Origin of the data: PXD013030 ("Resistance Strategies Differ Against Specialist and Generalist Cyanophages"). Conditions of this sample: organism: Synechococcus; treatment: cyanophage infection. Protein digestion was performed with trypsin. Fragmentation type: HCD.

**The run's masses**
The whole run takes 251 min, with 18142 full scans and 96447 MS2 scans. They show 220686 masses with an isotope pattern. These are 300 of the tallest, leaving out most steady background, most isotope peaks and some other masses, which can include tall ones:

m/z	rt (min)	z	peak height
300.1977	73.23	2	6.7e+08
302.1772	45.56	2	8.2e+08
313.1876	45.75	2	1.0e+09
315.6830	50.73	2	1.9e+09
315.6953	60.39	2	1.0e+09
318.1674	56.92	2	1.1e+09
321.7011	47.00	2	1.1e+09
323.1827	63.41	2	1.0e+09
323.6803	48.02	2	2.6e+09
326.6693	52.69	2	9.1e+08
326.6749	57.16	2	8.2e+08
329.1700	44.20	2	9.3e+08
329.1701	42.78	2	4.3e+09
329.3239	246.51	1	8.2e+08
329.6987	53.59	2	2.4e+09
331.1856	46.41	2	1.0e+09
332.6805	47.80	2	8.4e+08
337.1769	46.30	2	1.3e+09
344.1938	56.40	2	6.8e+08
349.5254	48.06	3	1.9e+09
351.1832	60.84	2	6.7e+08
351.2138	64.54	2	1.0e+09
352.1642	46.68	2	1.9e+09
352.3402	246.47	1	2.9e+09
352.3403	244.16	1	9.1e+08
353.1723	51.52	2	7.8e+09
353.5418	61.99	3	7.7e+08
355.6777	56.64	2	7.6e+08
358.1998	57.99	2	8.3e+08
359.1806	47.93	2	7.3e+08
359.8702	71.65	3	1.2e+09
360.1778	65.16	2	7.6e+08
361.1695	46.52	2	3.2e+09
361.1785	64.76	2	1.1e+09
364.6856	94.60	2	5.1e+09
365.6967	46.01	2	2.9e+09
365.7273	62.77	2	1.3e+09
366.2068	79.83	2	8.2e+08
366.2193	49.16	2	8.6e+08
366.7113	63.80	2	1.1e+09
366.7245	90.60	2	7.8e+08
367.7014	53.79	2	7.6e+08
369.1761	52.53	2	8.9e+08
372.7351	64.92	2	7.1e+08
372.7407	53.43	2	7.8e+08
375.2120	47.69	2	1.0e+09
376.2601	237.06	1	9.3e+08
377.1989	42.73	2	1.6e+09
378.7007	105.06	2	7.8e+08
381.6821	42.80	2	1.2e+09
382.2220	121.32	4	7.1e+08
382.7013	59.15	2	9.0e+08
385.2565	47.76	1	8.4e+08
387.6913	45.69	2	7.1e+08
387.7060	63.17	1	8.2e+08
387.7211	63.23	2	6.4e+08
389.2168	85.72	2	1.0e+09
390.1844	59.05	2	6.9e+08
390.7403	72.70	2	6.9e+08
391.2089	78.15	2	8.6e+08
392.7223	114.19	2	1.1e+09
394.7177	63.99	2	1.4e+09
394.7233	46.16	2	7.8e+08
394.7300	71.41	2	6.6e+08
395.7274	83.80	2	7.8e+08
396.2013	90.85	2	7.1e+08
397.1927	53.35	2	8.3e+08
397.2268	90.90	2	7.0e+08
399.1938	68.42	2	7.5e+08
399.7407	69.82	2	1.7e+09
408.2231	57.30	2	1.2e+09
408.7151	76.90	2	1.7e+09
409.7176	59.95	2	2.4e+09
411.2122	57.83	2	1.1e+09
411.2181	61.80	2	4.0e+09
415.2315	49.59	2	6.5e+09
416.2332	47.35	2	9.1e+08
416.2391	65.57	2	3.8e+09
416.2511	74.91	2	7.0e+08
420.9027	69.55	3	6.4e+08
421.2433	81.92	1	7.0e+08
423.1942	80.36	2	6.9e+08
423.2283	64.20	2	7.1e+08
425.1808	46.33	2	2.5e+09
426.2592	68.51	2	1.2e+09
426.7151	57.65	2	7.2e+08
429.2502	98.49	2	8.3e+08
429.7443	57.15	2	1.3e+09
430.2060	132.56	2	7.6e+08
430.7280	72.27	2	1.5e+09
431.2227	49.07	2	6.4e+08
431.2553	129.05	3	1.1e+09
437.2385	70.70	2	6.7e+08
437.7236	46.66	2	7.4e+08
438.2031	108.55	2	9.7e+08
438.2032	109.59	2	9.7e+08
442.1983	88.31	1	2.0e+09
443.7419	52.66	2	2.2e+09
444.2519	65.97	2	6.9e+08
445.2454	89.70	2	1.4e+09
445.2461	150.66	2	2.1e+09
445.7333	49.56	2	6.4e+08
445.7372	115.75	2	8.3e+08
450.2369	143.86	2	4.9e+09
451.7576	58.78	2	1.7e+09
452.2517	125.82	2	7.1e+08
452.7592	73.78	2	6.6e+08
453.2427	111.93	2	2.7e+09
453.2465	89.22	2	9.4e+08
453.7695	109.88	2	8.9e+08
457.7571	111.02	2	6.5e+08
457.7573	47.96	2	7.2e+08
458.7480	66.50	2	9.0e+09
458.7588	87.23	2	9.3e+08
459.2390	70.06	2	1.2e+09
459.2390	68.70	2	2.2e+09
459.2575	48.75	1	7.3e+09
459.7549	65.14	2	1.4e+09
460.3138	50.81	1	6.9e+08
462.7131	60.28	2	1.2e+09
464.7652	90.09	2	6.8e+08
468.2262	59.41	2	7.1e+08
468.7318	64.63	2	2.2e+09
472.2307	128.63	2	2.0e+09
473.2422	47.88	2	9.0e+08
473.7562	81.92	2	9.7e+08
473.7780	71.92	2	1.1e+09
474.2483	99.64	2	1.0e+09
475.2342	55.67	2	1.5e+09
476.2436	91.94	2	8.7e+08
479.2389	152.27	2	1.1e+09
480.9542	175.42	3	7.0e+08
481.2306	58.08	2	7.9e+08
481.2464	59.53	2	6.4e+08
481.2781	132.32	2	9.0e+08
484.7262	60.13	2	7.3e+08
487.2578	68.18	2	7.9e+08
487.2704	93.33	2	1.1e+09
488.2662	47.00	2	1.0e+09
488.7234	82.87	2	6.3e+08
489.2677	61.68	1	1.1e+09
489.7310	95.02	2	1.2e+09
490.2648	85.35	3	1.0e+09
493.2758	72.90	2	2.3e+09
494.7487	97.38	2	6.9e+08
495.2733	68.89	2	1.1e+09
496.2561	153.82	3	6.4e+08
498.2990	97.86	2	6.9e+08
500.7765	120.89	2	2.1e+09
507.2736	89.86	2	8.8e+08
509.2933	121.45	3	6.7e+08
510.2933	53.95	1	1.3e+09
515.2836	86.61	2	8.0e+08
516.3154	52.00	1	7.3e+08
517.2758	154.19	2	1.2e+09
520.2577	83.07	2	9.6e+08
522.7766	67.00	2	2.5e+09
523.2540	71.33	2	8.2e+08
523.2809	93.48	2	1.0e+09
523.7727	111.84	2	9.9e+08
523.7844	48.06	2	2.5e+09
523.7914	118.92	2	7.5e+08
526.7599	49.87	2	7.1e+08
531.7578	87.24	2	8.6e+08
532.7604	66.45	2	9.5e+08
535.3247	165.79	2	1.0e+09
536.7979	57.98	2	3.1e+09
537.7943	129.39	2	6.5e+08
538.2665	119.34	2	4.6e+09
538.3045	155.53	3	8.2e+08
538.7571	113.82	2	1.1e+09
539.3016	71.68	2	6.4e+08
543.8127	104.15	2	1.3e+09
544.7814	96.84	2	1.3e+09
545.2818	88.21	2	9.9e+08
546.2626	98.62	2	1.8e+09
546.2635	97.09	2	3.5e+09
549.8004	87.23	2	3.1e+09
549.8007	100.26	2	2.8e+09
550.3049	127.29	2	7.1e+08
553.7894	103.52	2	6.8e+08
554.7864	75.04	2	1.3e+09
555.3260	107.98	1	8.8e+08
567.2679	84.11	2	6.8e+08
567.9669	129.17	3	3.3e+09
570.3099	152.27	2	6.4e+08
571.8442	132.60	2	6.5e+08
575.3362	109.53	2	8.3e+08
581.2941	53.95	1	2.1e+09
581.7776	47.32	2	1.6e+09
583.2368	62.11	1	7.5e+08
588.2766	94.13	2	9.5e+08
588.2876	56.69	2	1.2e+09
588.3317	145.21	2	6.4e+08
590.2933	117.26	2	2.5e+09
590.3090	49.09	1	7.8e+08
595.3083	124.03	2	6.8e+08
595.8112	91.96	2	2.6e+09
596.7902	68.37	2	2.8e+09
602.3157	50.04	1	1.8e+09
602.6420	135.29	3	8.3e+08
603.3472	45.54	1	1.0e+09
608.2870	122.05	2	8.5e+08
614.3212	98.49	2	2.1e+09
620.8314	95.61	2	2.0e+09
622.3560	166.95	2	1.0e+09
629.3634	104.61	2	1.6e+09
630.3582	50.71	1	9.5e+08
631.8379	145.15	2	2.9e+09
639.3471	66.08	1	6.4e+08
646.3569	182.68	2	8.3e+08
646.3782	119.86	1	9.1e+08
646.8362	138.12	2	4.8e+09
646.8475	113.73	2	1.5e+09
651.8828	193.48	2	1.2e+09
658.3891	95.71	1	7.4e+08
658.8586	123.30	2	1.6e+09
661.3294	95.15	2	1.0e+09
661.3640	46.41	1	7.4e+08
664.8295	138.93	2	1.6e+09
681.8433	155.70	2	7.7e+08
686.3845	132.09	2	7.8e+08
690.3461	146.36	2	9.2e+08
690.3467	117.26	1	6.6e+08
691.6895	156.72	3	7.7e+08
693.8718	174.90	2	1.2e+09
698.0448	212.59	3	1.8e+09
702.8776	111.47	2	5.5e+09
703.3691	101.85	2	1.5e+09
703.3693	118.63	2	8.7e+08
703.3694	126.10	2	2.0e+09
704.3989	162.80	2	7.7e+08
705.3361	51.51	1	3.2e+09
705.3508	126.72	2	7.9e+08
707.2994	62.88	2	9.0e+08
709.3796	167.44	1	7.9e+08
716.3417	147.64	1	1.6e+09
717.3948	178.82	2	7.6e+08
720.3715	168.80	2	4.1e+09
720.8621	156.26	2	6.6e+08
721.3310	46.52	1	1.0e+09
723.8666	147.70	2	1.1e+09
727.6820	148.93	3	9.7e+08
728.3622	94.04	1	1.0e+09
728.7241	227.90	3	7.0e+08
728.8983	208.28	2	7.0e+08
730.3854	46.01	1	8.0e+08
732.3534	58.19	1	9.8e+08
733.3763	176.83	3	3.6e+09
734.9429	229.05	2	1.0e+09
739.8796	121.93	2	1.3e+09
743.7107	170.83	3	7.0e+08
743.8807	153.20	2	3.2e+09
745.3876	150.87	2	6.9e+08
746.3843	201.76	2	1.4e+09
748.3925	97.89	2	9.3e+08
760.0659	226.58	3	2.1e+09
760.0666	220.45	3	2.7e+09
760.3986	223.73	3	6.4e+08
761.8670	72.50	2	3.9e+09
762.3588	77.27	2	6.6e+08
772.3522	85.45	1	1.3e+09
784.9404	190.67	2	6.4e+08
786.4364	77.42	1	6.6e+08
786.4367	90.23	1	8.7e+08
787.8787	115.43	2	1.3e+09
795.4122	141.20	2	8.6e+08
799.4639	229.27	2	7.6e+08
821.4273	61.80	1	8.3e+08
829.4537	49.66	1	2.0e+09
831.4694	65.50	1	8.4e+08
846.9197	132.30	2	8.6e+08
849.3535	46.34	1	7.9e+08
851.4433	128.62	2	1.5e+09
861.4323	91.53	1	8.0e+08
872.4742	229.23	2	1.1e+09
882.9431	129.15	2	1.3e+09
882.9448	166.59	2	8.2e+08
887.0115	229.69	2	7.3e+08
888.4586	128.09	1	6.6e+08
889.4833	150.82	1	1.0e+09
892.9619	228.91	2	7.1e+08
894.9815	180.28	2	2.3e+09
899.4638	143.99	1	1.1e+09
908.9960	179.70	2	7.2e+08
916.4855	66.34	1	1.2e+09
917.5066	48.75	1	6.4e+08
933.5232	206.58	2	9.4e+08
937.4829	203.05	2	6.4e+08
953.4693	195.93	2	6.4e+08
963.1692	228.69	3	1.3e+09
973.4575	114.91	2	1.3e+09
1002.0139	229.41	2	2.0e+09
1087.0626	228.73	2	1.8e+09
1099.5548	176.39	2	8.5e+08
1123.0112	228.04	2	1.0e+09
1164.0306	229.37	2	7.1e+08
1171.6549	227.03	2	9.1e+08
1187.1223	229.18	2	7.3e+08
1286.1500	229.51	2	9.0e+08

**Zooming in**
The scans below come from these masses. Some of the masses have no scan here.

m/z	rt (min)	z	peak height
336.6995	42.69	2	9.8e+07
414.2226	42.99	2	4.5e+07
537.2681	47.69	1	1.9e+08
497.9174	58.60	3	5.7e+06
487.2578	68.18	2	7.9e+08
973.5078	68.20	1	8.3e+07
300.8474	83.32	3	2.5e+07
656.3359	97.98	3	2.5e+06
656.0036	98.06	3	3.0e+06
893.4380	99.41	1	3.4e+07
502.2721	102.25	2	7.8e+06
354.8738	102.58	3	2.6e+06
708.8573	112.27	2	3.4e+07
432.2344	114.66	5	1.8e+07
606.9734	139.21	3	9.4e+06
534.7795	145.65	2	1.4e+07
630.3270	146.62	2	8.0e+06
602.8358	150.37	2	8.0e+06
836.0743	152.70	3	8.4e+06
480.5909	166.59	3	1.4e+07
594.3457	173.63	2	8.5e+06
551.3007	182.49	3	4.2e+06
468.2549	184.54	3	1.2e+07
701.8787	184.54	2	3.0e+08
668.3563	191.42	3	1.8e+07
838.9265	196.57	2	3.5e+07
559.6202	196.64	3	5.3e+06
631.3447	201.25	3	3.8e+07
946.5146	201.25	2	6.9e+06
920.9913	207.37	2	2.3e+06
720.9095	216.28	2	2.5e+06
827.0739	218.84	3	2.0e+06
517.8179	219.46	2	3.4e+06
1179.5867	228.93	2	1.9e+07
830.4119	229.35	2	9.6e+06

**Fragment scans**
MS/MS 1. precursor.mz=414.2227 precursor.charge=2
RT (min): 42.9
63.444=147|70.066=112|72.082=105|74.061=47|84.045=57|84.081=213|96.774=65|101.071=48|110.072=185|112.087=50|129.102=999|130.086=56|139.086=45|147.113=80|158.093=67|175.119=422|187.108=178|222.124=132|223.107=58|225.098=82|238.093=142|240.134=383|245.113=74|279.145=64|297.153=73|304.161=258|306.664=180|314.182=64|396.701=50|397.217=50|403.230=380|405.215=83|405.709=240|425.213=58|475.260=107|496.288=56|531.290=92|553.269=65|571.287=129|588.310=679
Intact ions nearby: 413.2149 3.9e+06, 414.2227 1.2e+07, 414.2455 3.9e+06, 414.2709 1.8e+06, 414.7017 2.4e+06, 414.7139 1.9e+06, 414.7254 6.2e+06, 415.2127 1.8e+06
Labelled peaks:
y5: 588.310
y1: 175.119
b2: 240.134
y3: 403.230
y2: 304.161
precursor-NH3 2+: 405.709
immonium K-NH3: 84.081
b2-H2O: 222.124
y5-NH3: 571.287
immonium V: 72.082
y4: 531.290
precursor-H2O 2+: 405.215
b3: 297.153
y1-NH3: 158.093
internal-KGQ: 314.182
b3-H2O: 279.145
b2-NH3: 223.107
b4: 425.213
a1: 84.045
immonium R-NH3: 112.087
a4: 397.217
immonium Q: 101.071
Candidate: (-17.03)-QKGQVER (near certain)

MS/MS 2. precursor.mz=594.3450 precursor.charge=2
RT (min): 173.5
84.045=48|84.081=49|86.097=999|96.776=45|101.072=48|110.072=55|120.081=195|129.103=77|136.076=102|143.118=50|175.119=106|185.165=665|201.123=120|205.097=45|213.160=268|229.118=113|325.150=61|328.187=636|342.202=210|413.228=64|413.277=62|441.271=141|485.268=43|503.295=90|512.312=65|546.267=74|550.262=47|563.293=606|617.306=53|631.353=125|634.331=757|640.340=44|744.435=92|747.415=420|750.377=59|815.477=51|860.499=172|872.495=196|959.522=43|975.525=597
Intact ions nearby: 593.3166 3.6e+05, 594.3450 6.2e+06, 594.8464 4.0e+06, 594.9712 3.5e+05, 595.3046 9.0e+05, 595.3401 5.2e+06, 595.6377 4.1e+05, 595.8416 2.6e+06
Labelled peaks:
immonium L/I: 86.097
y5: 634.331
a2: 185.165
b3: 328.187
y4: 563.293
y8: 975.525
y6: 747.415
b2: 213.160
internal-IDL: 342.202
y7: 860.499
b4: 441.271
internal-ID-CO: 201.123
internal-ID: 229.118
immonium Y: 136.076
y4-NH3: 546.267
a4: 413.277
y5-NH3: 617.306
immonium Q: 101.072
immonium Q-NH3: 84.045
Candidate: VIDLLAPYRQ (near certain)

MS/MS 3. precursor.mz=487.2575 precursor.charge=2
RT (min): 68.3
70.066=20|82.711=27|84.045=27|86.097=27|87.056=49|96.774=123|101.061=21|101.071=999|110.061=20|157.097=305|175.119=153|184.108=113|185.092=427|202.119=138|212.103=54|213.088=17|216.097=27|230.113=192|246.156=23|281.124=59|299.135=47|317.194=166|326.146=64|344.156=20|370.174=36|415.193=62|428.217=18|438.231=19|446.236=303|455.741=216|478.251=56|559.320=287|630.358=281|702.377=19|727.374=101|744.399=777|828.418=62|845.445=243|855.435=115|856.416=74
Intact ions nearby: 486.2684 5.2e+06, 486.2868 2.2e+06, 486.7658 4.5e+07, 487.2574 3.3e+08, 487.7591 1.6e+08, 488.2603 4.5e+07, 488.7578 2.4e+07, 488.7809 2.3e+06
Labelled peaks:
immonium Q: 101.071
y4: 446.236
y5: 559.320
y6: 630.358
y3: 317.194
y1: 175.119
b3-H2O: 326.146
b4: 415.193
precursor-H2O 2+: 478.251
immonium E-H2O: 84.045
immonium L/I: 86.097
b2: 216.097
y2: 246.156
b3: 344.156
Candidate: SQQAIEAAR (very likely); else QSQAIEAAR (long shot)
Two adjacent residues could be the other way round.

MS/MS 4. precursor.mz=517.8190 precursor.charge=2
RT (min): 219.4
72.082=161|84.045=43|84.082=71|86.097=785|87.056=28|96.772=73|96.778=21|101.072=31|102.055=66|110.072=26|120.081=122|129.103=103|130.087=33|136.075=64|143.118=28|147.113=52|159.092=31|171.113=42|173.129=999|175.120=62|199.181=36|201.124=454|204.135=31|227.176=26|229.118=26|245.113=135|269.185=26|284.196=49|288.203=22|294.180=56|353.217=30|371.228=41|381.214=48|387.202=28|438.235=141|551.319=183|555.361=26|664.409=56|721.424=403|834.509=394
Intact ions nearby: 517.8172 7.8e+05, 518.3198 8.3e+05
Labelled peaks:
a2: 173.129
immonium L/I: 86.097
b2: 201.124
y7: 721.424
y8: 834.509
y5: 551.319
y4: 438.235
immonium F: 120.081
y1-H2O: 129.103
immonium K-NH3: 84.082
y2: 294.180
y6: 664.409
y1: 147.113
internal-LLG: 284.196
y3: 381.214
internal-LG: 171.113
b4: 371.228
internal-LL-CO: 199.181
y1-NH3: 130.087
b4-H2O: 353.217
internal-LG-CO: 143.118
internal-LL: 227.176
Candidate: SLLGIIGSFK (near certain)

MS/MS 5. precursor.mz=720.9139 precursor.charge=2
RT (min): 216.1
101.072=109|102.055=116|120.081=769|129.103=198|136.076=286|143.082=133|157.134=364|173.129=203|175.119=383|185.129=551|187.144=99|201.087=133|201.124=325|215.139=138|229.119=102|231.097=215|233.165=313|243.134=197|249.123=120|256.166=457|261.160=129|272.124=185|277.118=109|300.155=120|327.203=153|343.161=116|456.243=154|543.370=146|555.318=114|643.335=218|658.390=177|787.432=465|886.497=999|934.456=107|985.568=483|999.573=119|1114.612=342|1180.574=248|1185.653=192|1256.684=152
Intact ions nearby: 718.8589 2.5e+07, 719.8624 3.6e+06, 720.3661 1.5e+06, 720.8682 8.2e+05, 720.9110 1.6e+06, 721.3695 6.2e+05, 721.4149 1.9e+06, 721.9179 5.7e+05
Labelled peaks:
y8: 886.497
b2: 185.129
y9: 985.568
y7: 787.432
b3: 256.166
y1: 175.119
a2: 157.134
y10: 1114.612
internal-EV-CO: 201.124
y11: 1185.653
internal-AAE: 272.124
y6: 658.390
b5: 456.243
b4: 327.203
y12: 1256.684
internal-AE: 201.087
internal-AA: 143.082
internal-AEV: 300.155
immonium E: 102.055
b6: 555.318
internal-EV: 229.119
Candidate: ALAAEVVEDLALAR (very likely)

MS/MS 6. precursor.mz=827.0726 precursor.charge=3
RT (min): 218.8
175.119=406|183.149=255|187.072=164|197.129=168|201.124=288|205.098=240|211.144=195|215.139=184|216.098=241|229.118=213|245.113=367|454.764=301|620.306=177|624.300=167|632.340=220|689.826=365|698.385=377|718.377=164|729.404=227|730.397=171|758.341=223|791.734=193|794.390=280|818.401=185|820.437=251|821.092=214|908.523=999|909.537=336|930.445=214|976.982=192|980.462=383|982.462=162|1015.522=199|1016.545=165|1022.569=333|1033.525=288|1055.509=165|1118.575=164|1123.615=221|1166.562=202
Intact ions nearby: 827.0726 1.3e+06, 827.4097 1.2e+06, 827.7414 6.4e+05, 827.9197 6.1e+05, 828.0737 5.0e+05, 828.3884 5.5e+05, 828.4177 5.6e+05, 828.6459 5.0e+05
Labelled peaks:
y8: 908.523
y6: 698.385
y9: 1022.569
y8 2+: 454.764
b2: 205.098
y10: 1123.615
y16 2+: 930.445
y21 2+: 1166.562
b6: 620.306
b9: 982.462
Candidate: FGSSQLSQFMDQTNPLAELTHK (very likely)

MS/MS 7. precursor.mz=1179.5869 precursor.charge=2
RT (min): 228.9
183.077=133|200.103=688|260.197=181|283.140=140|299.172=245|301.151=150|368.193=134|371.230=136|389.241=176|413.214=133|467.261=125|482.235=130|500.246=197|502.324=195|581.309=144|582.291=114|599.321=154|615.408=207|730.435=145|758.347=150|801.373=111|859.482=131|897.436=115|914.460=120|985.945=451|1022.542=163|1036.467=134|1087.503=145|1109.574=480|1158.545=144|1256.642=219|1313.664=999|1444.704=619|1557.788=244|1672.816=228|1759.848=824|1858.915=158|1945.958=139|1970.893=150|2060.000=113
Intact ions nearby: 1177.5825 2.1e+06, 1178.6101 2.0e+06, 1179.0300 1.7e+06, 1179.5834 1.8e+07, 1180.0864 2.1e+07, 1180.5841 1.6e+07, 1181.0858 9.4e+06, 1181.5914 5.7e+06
Labelled peaks:
y11: 1313.664
y15: 1759.848
b2: 200.103
y12: 1444.704
y9: 1109.574
b3: 299.172
y13: 1557.788
y14: 1672.816
y10: 1256.642
y5: 615.408
b5: 500.246
y4: 502.324
y2: 260.197
y3: 389.241
y8: 1022.542
y16: 1858.915
b6: 599.321
internal-VNS: 301.151
y6: 730.435
b6-H2O: 581.309
internal-VNS-H2O: 283.140
y17: 1945.958
y3-H2O: 371.230
b4: 413.214
b2-NH3: 183.077
y7: 859.482
b5-H2O: 482.235
b9: 914.460
b9-NH3: 897.436
b6-NH3: 582.291
y18: 2060.000
b8: 801.373
Candidate: AQVNSVSDLMGFSYEDLLEIK (near certain)

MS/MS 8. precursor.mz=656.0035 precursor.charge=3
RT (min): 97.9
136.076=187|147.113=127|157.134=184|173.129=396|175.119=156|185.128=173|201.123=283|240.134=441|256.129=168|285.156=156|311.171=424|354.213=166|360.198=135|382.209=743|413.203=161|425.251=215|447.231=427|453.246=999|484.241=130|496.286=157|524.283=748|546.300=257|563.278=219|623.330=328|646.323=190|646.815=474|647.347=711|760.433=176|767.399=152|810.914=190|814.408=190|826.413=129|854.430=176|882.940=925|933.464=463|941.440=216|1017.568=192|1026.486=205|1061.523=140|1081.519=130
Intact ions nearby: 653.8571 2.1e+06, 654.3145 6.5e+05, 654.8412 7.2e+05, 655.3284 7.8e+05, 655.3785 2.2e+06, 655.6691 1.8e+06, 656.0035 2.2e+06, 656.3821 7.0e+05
Labelled peaks:
y7: 647.347
b3-H2O: 240.134
y5: 447.231
a2: 173.129
b2: 201.123
y6: 546.300
y11: 1017.568
y8: 760.433
y1: 175.119
y4: 360.198
Candidate: VTGSSGNTDQGSLITVSGGAR with an M+2 precursor (very likely)

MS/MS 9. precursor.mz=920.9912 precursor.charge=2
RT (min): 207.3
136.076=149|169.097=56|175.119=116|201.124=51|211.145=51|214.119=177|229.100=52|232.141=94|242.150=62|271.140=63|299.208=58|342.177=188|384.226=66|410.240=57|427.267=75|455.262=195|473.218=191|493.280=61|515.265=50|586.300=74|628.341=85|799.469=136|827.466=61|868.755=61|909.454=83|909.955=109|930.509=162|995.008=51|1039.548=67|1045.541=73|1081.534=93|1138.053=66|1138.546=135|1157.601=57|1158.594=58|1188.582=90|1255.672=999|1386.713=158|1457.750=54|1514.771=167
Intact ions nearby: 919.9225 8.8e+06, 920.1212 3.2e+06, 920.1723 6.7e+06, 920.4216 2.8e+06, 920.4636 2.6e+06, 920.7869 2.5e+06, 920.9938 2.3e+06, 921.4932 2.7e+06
Labelled peaks:
y11: 1255.672
b6: 455.262
b3: 214.119
y14: 1514.771
y8: 930.509
y12: 1386.713
y7: 799.469
y1: 175.119
y11 2+: 628.341
a6: 427.267
b7: 586.300
y9: 1045.541
b5: 384.226
internal-AIG: 242.150
y13: 1457.750
internal-MP: 229.100
internal-PL: 211.145
Candidate: AAAIGAMPLDMPESVLVR (near certain)

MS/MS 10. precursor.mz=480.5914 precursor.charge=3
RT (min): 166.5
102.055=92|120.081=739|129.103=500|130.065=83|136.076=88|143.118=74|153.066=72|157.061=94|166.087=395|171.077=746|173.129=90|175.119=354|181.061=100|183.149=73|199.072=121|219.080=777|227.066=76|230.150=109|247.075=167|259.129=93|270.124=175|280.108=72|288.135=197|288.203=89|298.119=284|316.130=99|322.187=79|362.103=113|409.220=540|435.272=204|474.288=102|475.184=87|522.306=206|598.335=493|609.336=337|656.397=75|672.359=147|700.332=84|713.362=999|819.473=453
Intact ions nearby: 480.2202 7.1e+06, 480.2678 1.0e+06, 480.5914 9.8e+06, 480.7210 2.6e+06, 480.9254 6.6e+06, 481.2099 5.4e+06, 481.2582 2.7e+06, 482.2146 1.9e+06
Labelled peaks:
immonium F: 120.081
y3: 409.220
y7: 819.473
y1: 175.119
y5: 609.336
y4: 522.306
y8 2+: 474.288
a1: 102.055
b4-H2O: 475.184
b6-H2O: 700.332
y2: 322.187
b2-H2O: 227.066
Candidate: EDFTKPLSLSFR (near certain)

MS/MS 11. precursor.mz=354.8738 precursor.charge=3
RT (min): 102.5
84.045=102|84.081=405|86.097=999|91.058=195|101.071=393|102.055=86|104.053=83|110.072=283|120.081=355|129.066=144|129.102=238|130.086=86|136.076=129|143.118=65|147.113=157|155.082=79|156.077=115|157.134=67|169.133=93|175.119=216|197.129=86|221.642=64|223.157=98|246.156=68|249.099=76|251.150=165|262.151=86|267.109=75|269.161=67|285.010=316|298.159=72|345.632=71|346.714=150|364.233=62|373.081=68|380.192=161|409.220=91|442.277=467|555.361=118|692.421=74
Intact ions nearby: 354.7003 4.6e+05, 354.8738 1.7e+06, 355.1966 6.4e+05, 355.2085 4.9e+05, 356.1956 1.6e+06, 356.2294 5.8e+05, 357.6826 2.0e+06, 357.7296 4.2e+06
Labelled peaks:
immonium L/I: 86.097
y4: 442.277
a2: 101.071
immonium H: 110.072
y1: 175.119
internal-HL: 251.150
internal-LEH: 380.192
y6 2+: 346.714
b2: 129.066
y5: 555.361
immonium E-H2O: 84.045
internal-HL-CO: 223.157
internal-PV-CO: 169.133
immonium E: 102.055
internal-PV: 197.129
internal-EH-H2O: 249.099
internal-EH: 267.109
y6: 692.421
y2: 246.156
y4 2+: 221.642
Candidate: GALEHLPVAR (near certain)

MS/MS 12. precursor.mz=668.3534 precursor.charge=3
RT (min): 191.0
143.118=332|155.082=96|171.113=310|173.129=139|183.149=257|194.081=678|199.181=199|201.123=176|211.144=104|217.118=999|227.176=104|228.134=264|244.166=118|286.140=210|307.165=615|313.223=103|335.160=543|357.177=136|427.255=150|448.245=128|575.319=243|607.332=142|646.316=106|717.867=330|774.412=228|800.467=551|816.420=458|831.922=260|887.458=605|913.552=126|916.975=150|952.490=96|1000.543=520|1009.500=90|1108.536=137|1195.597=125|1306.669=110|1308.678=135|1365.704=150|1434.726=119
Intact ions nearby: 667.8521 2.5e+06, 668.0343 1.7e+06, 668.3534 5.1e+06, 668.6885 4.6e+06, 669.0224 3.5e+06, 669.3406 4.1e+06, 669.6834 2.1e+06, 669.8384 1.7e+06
Labelled peaks:
y7: 800.467
a2: 143.118
y13 2+: 717.867
b2: 171.113
b3: 228.134
y15 2+: 831.922
y5: 575.319
y14 2+: 774.412
internal-GLD: 286.140
y17 2+: 916.975
internal-AGLD: 357.177
y8: 913.552
y13: 1434.726
y2: 244.166
y11: 1306.669
y18 2+: 952.490
Candidate: VAGLDLGADDYIPKPFSPK (toss-up); else VAGLDLGADDYLPKPFSPK (toss-up)
I/L variants: identical fragment masses.

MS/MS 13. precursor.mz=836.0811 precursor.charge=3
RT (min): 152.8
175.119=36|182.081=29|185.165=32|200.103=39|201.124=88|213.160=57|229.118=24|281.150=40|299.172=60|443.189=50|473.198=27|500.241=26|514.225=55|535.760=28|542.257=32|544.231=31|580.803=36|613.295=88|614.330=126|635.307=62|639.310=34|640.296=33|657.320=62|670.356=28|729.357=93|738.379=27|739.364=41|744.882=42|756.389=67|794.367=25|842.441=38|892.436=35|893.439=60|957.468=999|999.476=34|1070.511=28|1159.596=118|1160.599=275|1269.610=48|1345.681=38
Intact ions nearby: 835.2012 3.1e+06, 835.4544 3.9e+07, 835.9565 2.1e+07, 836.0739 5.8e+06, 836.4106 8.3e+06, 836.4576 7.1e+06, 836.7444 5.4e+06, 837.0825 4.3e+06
Labelled peaks: none made
Candidate: unknown

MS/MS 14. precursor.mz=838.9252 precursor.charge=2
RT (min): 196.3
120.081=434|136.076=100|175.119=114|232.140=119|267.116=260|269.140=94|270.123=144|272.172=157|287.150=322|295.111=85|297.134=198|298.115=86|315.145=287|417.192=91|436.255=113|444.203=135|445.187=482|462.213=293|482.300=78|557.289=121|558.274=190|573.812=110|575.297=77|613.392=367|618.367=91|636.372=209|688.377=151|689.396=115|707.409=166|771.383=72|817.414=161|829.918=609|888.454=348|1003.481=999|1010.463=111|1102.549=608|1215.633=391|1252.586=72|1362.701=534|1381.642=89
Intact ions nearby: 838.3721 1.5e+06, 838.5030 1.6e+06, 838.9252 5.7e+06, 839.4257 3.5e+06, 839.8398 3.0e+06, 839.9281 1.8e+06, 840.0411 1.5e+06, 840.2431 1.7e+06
Labelled peaks:
y9: 1003.481
precursor-H2O 2+: 829.918
y10: 1102.549
y12: 1362.701
b3-NH3: 445.187
immonium F: 120.081
y11: 1215.633
y8: 888.454
a2: 287.150
b3: 462.213
b2: 315.145
b2-H2O: 297.134
b4-NH3: 558.274
y7: 817.414
y6: 688.377
b3-H2O: 444.203
b4-H2O: 557.289
y2: 232.140
y1: 175.119
b2-NH3: 298.115
b4: 575.297
b6-H2O: 771.383
Candidate: QWFLVDAENQTLGR (near certain)

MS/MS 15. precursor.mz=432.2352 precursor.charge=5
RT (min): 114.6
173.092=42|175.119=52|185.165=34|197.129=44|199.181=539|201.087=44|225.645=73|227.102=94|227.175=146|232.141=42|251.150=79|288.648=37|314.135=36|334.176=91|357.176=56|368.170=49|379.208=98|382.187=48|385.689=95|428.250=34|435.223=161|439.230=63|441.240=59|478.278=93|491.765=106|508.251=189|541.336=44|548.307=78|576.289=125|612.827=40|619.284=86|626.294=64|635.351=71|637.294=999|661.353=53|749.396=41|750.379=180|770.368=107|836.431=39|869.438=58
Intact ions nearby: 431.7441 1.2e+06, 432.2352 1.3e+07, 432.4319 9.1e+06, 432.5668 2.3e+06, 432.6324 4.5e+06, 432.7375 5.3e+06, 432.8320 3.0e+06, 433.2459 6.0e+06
Labelled peaks:
y7 2+: 435.223
y4: 576.289
y6: 770.368
y8 2+: 491.765
internal-HAVA: 379.208
y6 2+: 385.689
b2: 251.150
y9 2+: 548.307
y3: 439.230
y11 3+: 441.240
y7: 869.438
y5 2+: 357.176
y11 2+: 661.353
y1: 175.119
b7: 749.396
y10 2+: 612.827
b8: 836.431
y4 2+: 288.648
internal-ESP: 314.135
Candidate: IHAVAQESPELLVGHHYTR (very likely)

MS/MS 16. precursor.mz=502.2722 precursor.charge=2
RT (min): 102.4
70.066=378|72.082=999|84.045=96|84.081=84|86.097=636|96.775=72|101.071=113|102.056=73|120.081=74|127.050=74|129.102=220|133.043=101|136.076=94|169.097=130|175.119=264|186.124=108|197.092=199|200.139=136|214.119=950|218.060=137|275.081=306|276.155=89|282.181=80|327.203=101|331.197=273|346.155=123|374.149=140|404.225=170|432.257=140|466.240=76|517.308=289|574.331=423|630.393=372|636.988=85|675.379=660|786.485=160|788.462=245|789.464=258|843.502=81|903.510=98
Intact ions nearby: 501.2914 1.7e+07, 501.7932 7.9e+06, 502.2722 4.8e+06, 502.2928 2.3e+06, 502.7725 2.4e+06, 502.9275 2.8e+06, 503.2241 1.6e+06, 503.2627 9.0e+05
Labelled peaks:
immonium V: 72.082
internal-GGV: 214.119
immonium L/I: 86.097
y6: 630.393
b3: 275.081
y5: 517.308
y1: 175.119
y4: 404.225
y8: 786.485
b4: 374.149
b2: 218.060
a4: 346.155
internal-GGVL: 327.203
a1: 133.043
y9: 843.502
Candidate: C(+57.02)GGVLLATGR (near certain)

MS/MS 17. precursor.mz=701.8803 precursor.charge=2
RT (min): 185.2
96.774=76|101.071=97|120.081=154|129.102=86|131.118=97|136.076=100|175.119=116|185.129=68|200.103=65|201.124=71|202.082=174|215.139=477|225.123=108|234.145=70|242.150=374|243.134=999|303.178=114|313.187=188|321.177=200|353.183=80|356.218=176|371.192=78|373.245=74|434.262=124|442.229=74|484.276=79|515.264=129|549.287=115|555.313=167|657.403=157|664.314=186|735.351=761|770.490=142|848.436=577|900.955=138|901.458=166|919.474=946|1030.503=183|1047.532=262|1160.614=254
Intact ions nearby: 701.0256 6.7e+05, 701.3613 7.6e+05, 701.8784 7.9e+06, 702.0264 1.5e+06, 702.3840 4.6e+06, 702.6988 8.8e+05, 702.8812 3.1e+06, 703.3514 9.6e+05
Labelled peaks: none made
Candidate: not identified

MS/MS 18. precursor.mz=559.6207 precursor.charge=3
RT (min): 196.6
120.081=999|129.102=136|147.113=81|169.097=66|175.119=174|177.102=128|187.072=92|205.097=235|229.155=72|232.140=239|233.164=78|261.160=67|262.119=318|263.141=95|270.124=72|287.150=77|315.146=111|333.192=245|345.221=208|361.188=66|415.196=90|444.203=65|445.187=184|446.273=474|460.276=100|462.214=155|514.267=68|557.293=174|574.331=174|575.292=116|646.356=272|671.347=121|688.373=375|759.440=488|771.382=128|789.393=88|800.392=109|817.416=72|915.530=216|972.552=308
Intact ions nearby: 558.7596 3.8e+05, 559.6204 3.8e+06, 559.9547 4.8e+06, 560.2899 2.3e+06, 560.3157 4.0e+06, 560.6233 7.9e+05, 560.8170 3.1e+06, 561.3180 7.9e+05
The same neutral mass as scan 14, in a different charge state and at about the same time. Recurring here: that scan's b2, b3, b4, y1, y2, y6 and y7.
Labelled peaks:
immonium F: 120.081
y4: 446.273
y6: 688.373
y2: 232.140
y3: 345.221
b3-NH3: 445.187
b4-H2O: 557.293
y5: 574.331
y1: 175.119
b3: 462.214
b6-H2O: 771.382
y6-NH3: 671.347
b4: 575.292
b2: 315.146
y7-NH3: 800.392
internal-DA: 187.072
b6: 789.393
internal-FL-CO: 233.164
a2: 287.150
y7: 817.416
internal-FL: 261.160
b3-H2O: 444.203
Candidate: QWFLVDAENQTLGR (near certain)

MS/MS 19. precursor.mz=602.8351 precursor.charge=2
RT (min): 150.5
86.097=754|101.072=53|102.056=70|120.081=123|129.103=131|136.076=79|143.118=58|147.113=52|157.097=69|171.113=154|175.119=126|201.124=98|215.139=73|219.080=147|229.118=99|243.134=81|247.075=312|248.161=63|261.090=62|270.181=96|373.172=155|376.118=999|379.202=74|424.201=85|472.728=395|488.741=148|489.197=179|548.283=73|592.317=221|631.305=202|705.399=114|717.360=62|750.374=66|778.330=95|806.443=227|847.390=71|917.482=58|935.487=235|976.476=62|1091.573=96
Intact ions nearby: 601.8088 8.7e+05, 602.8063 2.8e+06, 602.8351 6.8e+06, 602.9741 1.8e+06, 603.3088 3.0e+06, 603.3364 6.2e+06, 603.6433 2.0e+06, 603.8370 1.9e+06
Labelled peaks:
immonium L/I: 86.097
y9: 935.487
y8: 806.443
y6: 592.317
b2: 171.113
y1-H2O: 129.103
y7: 705.399
b3: 270.181
y11: 1091.573
y3: 379.202
immonium E: 102.056
y2: 248.161
y9-H2O: 917.482
a2: 143.118
y1: 147.113
Candidate: LGVETLGGVMTK (near certain)

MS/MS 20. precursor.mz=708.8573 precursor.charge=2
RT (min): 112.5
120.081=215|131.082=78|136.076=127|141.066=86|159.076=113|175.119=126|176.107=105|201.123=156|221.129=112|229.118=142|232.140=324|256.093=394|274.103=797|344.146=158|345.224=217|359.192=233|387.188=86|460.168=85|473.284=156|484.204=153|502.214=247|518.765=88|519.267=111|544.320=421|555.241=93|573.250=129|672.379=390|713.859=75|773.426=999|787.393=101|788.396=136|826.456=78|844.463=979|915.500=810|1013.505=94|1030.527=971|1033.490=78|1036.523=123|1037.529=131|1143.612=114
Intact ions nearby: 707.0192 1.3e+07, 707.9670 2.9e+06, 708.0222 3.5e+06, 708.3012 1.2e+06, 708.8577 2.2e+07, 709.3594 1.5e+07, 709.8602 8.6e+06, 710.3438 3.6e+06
Labelled peaks:
y7: 773.426
y8: 844.463
y10: 1030.527
y9: 915.500
b3: 274.103
y5: 544.320
b3-H2O: 256.093
y6: 672.379
y2: 232.140
b5: 502.214
a4: 359.192
y3: 345.224
internal-DLD: 344.146
y4: 473.284
internal-DL-CO: 201.123
b5-H2O: 484.204
internal-DL: 229.118
b6: 573.250
y1: 175.119
y11: 1143.612
b2: 159.076
y10-NH3: 1013.505
b6-H2O: 555.241
b4: 387.188
b2-H2O: 141.066
y8-H2O: 826.456
a2: 131.082
Candidate: ASDLDAATQAQLGR (near certain)

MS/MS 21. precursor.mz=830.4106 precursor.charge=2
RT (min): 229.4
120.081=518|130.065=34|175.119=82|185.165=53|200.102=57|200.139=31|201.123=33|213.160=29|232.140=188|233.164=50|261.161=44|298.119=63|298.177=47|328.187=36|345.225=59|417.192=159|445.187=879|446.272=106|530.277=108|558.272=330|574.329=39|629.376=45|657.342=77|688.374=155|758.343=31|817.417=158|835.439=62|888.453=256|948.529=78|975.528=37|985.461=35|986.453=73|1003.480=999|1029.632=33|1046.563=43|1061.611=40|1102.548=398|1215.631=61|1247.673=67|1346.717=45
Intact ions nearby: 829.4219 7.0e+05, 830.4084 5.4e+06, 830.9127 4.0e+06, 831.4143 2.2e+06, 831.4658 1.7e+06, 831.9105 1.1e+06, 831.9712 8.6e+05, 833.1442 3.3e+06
Against scan 14, the neutral mass is about 17.03 Da lighter. Shared peaks include scan 14's y1, y2, y6, y7, y8, y9, y10 and y11. Shifted by that mass: scan 14's b2 to 298.119, b3 to 445.187, b4 to 558.272.
Labelled peaks:
y9: 1003.480
b3: 445.187
immonium F: 120.081
y10: 1102.548
b4: 558.272
y8: 888.453
y2: 232.140
a3: 417.192
y7: 817.417
y6: 688.374
a4: 530.277
y4: 446.272
y1: 175.119
b5: 657.342
y9-NH3: 986.453
b2: 298.119
y11: 1215.631
y3: 345.225
internal-LV-CO: 185.165
internal-FL-CO: 233.164
internal-FL: 261.161
y5: 574.329
internal-LVD: 328.187
y9-H2O: 985.461
internal-LV: 213.160
Candidate: (-17.03)-QWFLVDAENQTLGR (near certain)

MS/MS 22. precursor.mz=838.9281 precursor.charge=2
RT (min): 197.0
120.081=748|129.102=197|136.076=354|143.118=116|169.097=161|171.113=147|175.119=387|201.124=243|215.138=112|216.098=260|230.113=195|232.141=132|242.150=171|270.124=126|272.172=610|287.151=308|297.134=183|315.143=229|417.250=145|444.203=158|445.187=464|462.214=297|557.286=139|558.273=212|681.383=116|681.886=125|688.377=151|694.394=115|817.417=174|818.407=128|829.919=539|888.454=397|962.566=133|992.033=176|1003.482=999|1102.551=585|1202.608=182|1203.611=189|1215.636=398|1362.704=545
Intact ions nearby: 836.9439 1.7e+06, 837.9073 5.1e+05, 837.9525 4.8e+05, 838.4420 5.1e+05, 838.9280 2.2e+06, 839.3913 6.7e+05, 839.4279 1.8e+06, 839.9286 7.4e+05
The same neutral mass as scan 18, at another charge and at about the same time. Shared peaks include that scan's b2, b3, y1, y2, y6 and y7.
Labelled peaks:
y9: 1003.482
immonium F: 120.081
y10: 1102.551
y12: 1362.704
precursor-H2O 2+: 829.919
b3-NH3: 445.187
y11: 1215.636
y8: 888.454
y1: 175.119
a2: 287.151
b3: 462.214
b2: 315.143
b4-NH3: 558.273
internal-QT: 230.113
b2-H2O: 297.134
y7: 817.417
b3-H2O: 444.203
y6: 688.377
internal-LG: 171.113
b4-H2O: 557.286
y2: 232.141
internal-LG-CO: 143.118
internal-TL: 215.138
Candidate: QWFLVDAENQTLGR (near certain)

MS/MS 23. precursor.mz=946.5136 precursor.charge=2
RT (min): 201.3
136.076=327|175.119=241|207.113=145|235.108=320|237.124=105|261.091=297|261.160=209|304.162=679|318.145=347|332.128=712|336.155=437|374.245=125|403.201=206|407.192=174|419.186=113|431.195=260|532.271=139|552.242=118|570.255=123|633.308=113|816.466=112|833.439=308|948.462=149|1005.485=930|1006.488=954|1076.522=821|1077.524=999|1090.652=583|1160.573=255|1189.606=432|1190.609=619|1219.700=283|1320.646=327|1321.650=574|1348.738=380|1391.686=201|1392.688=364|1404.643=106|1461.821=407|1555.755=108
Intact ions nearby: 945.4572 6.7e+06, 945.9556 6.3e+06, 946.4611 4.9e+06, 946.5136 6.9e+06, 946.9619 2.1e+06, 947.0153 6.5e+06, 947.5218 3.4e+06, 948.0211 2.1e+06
Labelled peaks:
b3: 332.128
y9: 1090.652
y12: 1461.821
y11: 1348.738
immonium Y: 136.076
b2: 261.091
y10: 1219.700
b4: 431.195
a4: 403.201
y14 2+: 816.466
Candidate: MEAVLEEPYILLTDKK (very likely)
Probably mixed in: YATYAMLAGDTSILDER, 2+, precursor 945.45. Ions: y1 175.119, b2 235.108, y2 304.162, b3 336.155, y3 419.186, y4 532.271, b5 570.255, y7 833.439, y8 948.462, y9 1005.485, y10 1076.522, y11 1189.606, y12 1320.646, y13 1391.686

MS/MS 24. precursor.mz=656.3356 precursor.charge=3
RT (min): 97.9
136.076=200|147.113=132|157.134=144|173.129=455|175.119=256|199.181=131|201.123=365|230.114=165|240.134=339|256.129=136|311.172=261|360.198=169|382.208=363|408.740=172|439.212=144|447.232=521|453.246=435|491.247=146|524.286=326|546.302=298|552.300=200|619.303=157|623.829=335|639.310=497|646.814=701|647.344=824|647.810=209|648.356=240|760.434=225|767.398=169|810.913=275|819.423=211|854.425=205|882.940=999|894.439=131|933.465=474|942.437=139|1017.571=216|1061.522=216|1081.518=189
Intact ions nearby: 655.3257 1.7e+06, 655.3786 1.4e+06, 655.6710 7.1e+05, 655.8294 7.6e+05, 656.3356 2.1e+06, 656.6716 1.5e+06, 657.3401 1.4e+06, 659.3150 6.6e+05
Labelled peaks:
y7: 647.344
y5: 447.232
a2: 173.129
b2: 201.123
b3-H2O: 240.134
y6: 546.302
y1: 175.119
y8: 760.434
y11: 1017.571
y4: 360.198
Candidate: VTGSSGNTDQGSLITVSGGAR with an M+3 precursor (very likely)

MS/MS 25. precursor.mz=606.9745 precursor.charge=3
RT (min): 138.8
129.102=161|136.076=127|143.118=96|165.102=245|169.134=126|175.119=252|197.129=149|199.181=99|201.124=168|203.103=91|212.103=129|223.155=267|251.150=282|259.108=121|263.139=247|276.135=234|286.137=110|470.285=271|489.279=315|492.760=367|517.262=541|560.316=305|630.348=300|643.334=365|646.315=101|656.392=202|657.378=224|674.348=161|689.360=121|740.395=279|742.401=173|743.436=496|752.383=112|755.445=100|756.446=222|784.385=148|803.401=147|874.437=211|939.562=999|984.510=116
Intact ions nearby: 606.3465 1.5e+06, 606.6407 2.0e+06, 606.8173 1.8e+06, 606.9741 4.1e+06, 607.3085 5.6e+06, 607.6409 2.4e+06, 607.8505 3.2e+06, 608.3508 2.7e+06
Labelled peaks:
y5: 489.279
y6: 560.316
y1: 175.119
b8: 874.437
y8: 803.401
y7: 689.360
Candidate: KLAGELM(+15.99)DAANEAGSAVR (very likely)

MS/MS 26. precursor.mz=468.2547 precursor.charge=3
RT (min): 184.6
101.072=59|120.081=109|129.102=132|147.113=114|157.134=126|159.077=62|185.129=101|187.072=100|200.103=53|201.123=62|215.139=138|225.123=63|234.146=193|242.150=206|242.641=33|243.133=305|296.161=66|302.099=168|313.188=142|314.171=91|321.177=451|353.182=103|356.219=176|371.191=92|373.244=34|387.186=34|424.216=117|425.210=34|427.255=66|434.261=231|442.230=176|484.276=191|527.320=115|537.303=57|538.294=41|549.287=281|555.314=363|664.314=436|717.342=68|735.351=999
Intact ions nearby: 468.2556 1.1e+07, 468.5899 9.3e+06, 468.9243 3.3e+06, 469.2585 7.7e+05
Labelled peaks: none made
Candidate: unknown

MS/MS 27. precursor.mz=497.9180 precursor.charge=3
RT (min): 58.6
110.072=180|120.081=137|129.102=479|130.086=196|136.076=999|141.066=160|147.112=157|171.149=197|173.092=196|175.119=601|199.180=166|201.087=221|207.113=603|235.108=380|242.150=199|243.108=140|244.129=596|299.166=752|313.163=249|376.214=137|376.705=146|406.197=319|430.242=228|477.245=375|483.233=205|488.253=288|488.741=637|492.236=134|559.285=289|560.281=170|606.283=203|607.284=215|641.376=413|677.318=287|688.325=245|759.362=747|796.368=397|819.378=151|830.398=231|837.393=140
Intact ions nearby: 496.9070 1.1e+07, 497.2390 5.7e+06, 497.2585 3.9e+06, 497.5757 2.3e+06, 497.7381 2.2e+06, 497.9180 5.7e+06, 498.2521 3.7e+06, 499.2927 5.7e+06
Labelled peaks:
immonium Y: 136.076
y1-H2O: 129.102
y7: 796.368
b7 2+: 406.197
b4: 488.253
b5 2+: 313.163
b9-H2O 2+: 483.233
y1-NH3: 130.086
immonium H: 110.072
y1: 147.112
immonium F: 120.081
b9 2+: 492.236
Candidate: FRPSHADATYQAK (near certain)

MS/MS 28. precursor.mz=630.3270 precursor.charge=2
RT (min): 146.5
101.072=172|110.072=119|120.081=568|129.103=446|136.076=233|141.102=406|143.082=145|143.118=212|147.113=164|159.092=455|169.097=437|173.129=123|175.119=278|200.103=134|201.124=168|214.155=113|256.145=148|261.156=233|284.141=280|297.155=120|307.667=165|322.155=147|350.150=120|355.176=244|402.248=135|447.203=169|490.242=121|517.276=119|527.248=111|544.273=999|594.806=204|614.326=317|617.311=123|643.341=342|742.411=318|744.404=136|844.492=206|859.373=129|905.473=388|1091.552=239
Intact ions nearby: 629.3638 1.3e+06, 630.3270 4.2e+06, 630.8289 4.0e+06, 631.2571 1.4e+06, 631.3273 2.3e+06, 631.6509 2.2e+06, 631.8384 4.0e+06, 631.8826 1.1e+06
Labelled peaks: none made
Candidate: unassigned

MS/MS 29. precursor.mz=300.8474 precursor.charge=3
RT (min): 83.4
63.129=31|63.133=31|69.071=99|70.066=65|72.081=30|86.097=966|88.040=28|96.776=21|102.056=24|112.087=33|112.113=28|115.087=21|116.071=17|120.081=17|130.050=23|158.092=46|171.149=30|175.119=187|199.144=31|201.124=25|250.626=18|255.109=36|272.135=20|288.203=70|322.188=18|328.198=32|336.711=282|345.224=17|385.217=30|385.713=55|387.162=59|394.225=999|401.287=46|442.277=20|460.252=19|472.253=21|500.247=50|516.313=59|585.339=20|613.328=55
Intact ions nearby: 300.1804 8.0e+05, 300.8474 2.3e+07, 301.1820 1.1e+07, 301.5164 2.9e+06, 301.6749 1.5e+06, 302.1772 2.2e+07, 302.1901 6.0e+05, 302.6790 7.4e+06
Labelled peaks:
y6 2+: 394.225
immonium L/I: 86.097
y5 2+: 336.711
y1: 175.119
y2: 288.203
y4: 516.313
internal-DRD: 387.162
b5: 613.328
y6-NH3 2+: 385.713
b4: 500.247
y3: 401.287
y1-NH3: 158.092
immonium R-NH3: 112.087
y5-NH3 2+: 328.198
b3: 385.217
immonium D: 88.040
a2: 201.124
a4: 472.253
internal-DR: 272.135
a5: 585.339
b4 2+: 250.626
Candidate: IDRDILR (very likely); else LDRDILR (long shot)
I/L variants: identical fragment masses.

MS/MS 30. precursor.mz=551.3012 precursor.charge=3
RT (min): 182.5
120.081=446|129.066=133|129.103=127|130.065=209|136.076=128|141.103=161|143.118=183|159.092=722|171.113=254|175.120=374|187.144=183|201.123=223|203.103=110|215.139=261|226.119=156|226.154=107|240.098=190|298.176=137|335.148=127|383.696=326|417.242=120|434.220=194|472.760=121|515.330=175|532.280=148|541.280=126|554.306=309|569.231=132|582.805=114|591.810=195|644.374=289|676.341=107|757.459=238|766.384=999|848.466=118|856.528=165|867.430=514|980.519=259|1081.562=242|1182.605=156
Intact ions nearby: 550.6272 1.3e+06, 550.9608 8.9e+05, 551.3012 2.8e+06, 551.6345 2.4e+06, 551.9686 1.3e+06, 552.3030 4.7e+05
Labelled peaks:
y6: 766.384
immonium W: 159.092
y7: 867.430
y1: 175.120
y6 2+: 383.696
y4: 554.306
internal-TL: 215.139
y8: 980.519
b2: 171.113
y9: 1081.562
y10 2+: 591.810
y7 2+: 434.220
internal-TL-CO: 187.144
a2: 143.118
y10: 1182.605
y9-H2O 2+: 532.280
y9 2+: 541.280
y3: 417.242
y10-H2O 2+: 582.805
internal-TT: 203.103
y11-NH3 2+: 676.341
Candidate: IGIWTTLTPDHLER (near certain)

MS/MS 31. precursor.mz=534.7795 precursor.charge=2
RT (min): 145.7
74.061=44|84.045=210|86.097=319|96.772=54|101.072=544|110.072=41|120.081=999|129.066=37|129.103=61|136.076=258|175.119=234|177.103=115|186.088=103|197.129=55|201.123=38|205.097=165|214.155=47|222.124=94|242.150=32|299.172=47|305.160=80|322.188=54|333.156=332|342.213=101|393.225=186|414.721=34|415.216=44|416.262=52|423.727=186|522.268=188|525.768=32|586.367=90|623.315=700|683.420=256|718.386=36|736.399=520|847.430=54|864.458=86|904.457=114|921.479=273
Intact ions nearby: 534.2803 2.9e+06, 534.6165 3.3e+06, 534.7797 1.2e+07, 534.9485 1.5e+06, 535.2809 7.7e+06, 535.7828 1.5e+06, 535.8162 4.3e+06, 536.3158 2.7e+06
Labelled peaks:
immonium F: 120.081
y5: 623.315
immonium Q: 101.072
y6: 736.399
b3: 333.156
immonium L/I: 86.097
y8: 921.479
y1: 175.119
immonium E-H2O: 84.045
y4: 522.268
y3: 393.225
y7-H2O 2+: 423.727
b2: 205.097
a2: 177.103
y8-NH3: 904.457
internal-GQ: 186.088
y7: 864.458
a3: 305.160
y2: 322.188
y7-NH3: 847.430
internal-QL-CO: 214.155
internal-GQL: 299.172
immonium T: 74.061
internal-LTEA: 415.216
y6-H2O: 718.386
precursor-H2O 2+: 525.768
internal-QL: 242.150
Candidate: FGQLTEAFR (near certain)

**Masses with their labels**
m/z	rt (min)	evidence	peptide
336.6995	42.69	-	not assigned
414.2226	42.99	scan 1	(-17.03)-QKGQVER
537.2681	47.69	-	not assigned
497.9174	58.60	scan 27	FRPSHADATYQAK
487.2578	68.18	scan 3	SQQAIEAAR
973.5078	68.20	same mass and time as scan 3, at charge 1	SQQAIEAAR
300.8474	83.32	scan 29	IDRDILR
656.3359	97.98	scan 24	VTGSSGNTDQGSLITVSGGAR with an M+3 precursor
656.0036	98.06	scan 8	VTGSSGNTDQGSLITVSGGAR with an M+2 precursor
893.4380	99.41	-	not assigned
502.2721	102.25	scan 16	C(+57.02)GGVLLATGR
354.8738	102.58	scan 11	GALEHLPVAR
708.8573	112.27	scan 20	ASDLDAATQAQLGR
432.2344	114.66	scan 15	IHAVAQESPELLVGHHYTR
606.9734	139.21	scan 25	KLAGELM(+15.99)DAANEAGSAVR
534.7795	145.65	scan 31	FGQLTEAFR
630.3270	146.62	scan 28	not assigned
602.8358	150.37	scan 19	LGVETLGGVMTK
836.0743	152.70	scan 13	not assigned
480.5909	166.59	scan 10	EDFTKPLSLSFR
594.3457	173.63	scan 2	VIDLLAPYRQ
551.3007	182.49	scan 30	IGIWTTLTPDHLER
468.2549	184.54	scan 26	not assigned
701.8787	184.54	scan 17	not assigned
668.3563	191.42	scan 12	VAGLDLGADDYIPKPFSPK (I or L uncertain)
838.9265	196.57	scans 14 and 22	QWFLVDAENQTLGR
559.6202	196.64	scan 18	QWFLVDAENQTLGR
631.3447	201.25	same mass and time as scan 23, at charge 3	MEAVLEEPYILLTDKK
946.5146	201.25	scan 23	MEAVLEEPYILLTDKK
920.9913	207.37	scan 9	AAAIGAMPLDMPESVLVR
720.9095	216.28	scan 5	ALAAEVVEDLALAR
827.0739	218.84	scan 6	FGSSQLSQFMDQTNPLAELTHK
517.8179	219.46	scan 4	SLLGIIGSFK
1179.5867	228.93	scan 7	AQVNSVSDLMGFSYEDLLEIK
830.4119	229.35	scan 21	(-17.03)-QWFLVDAENQTLGR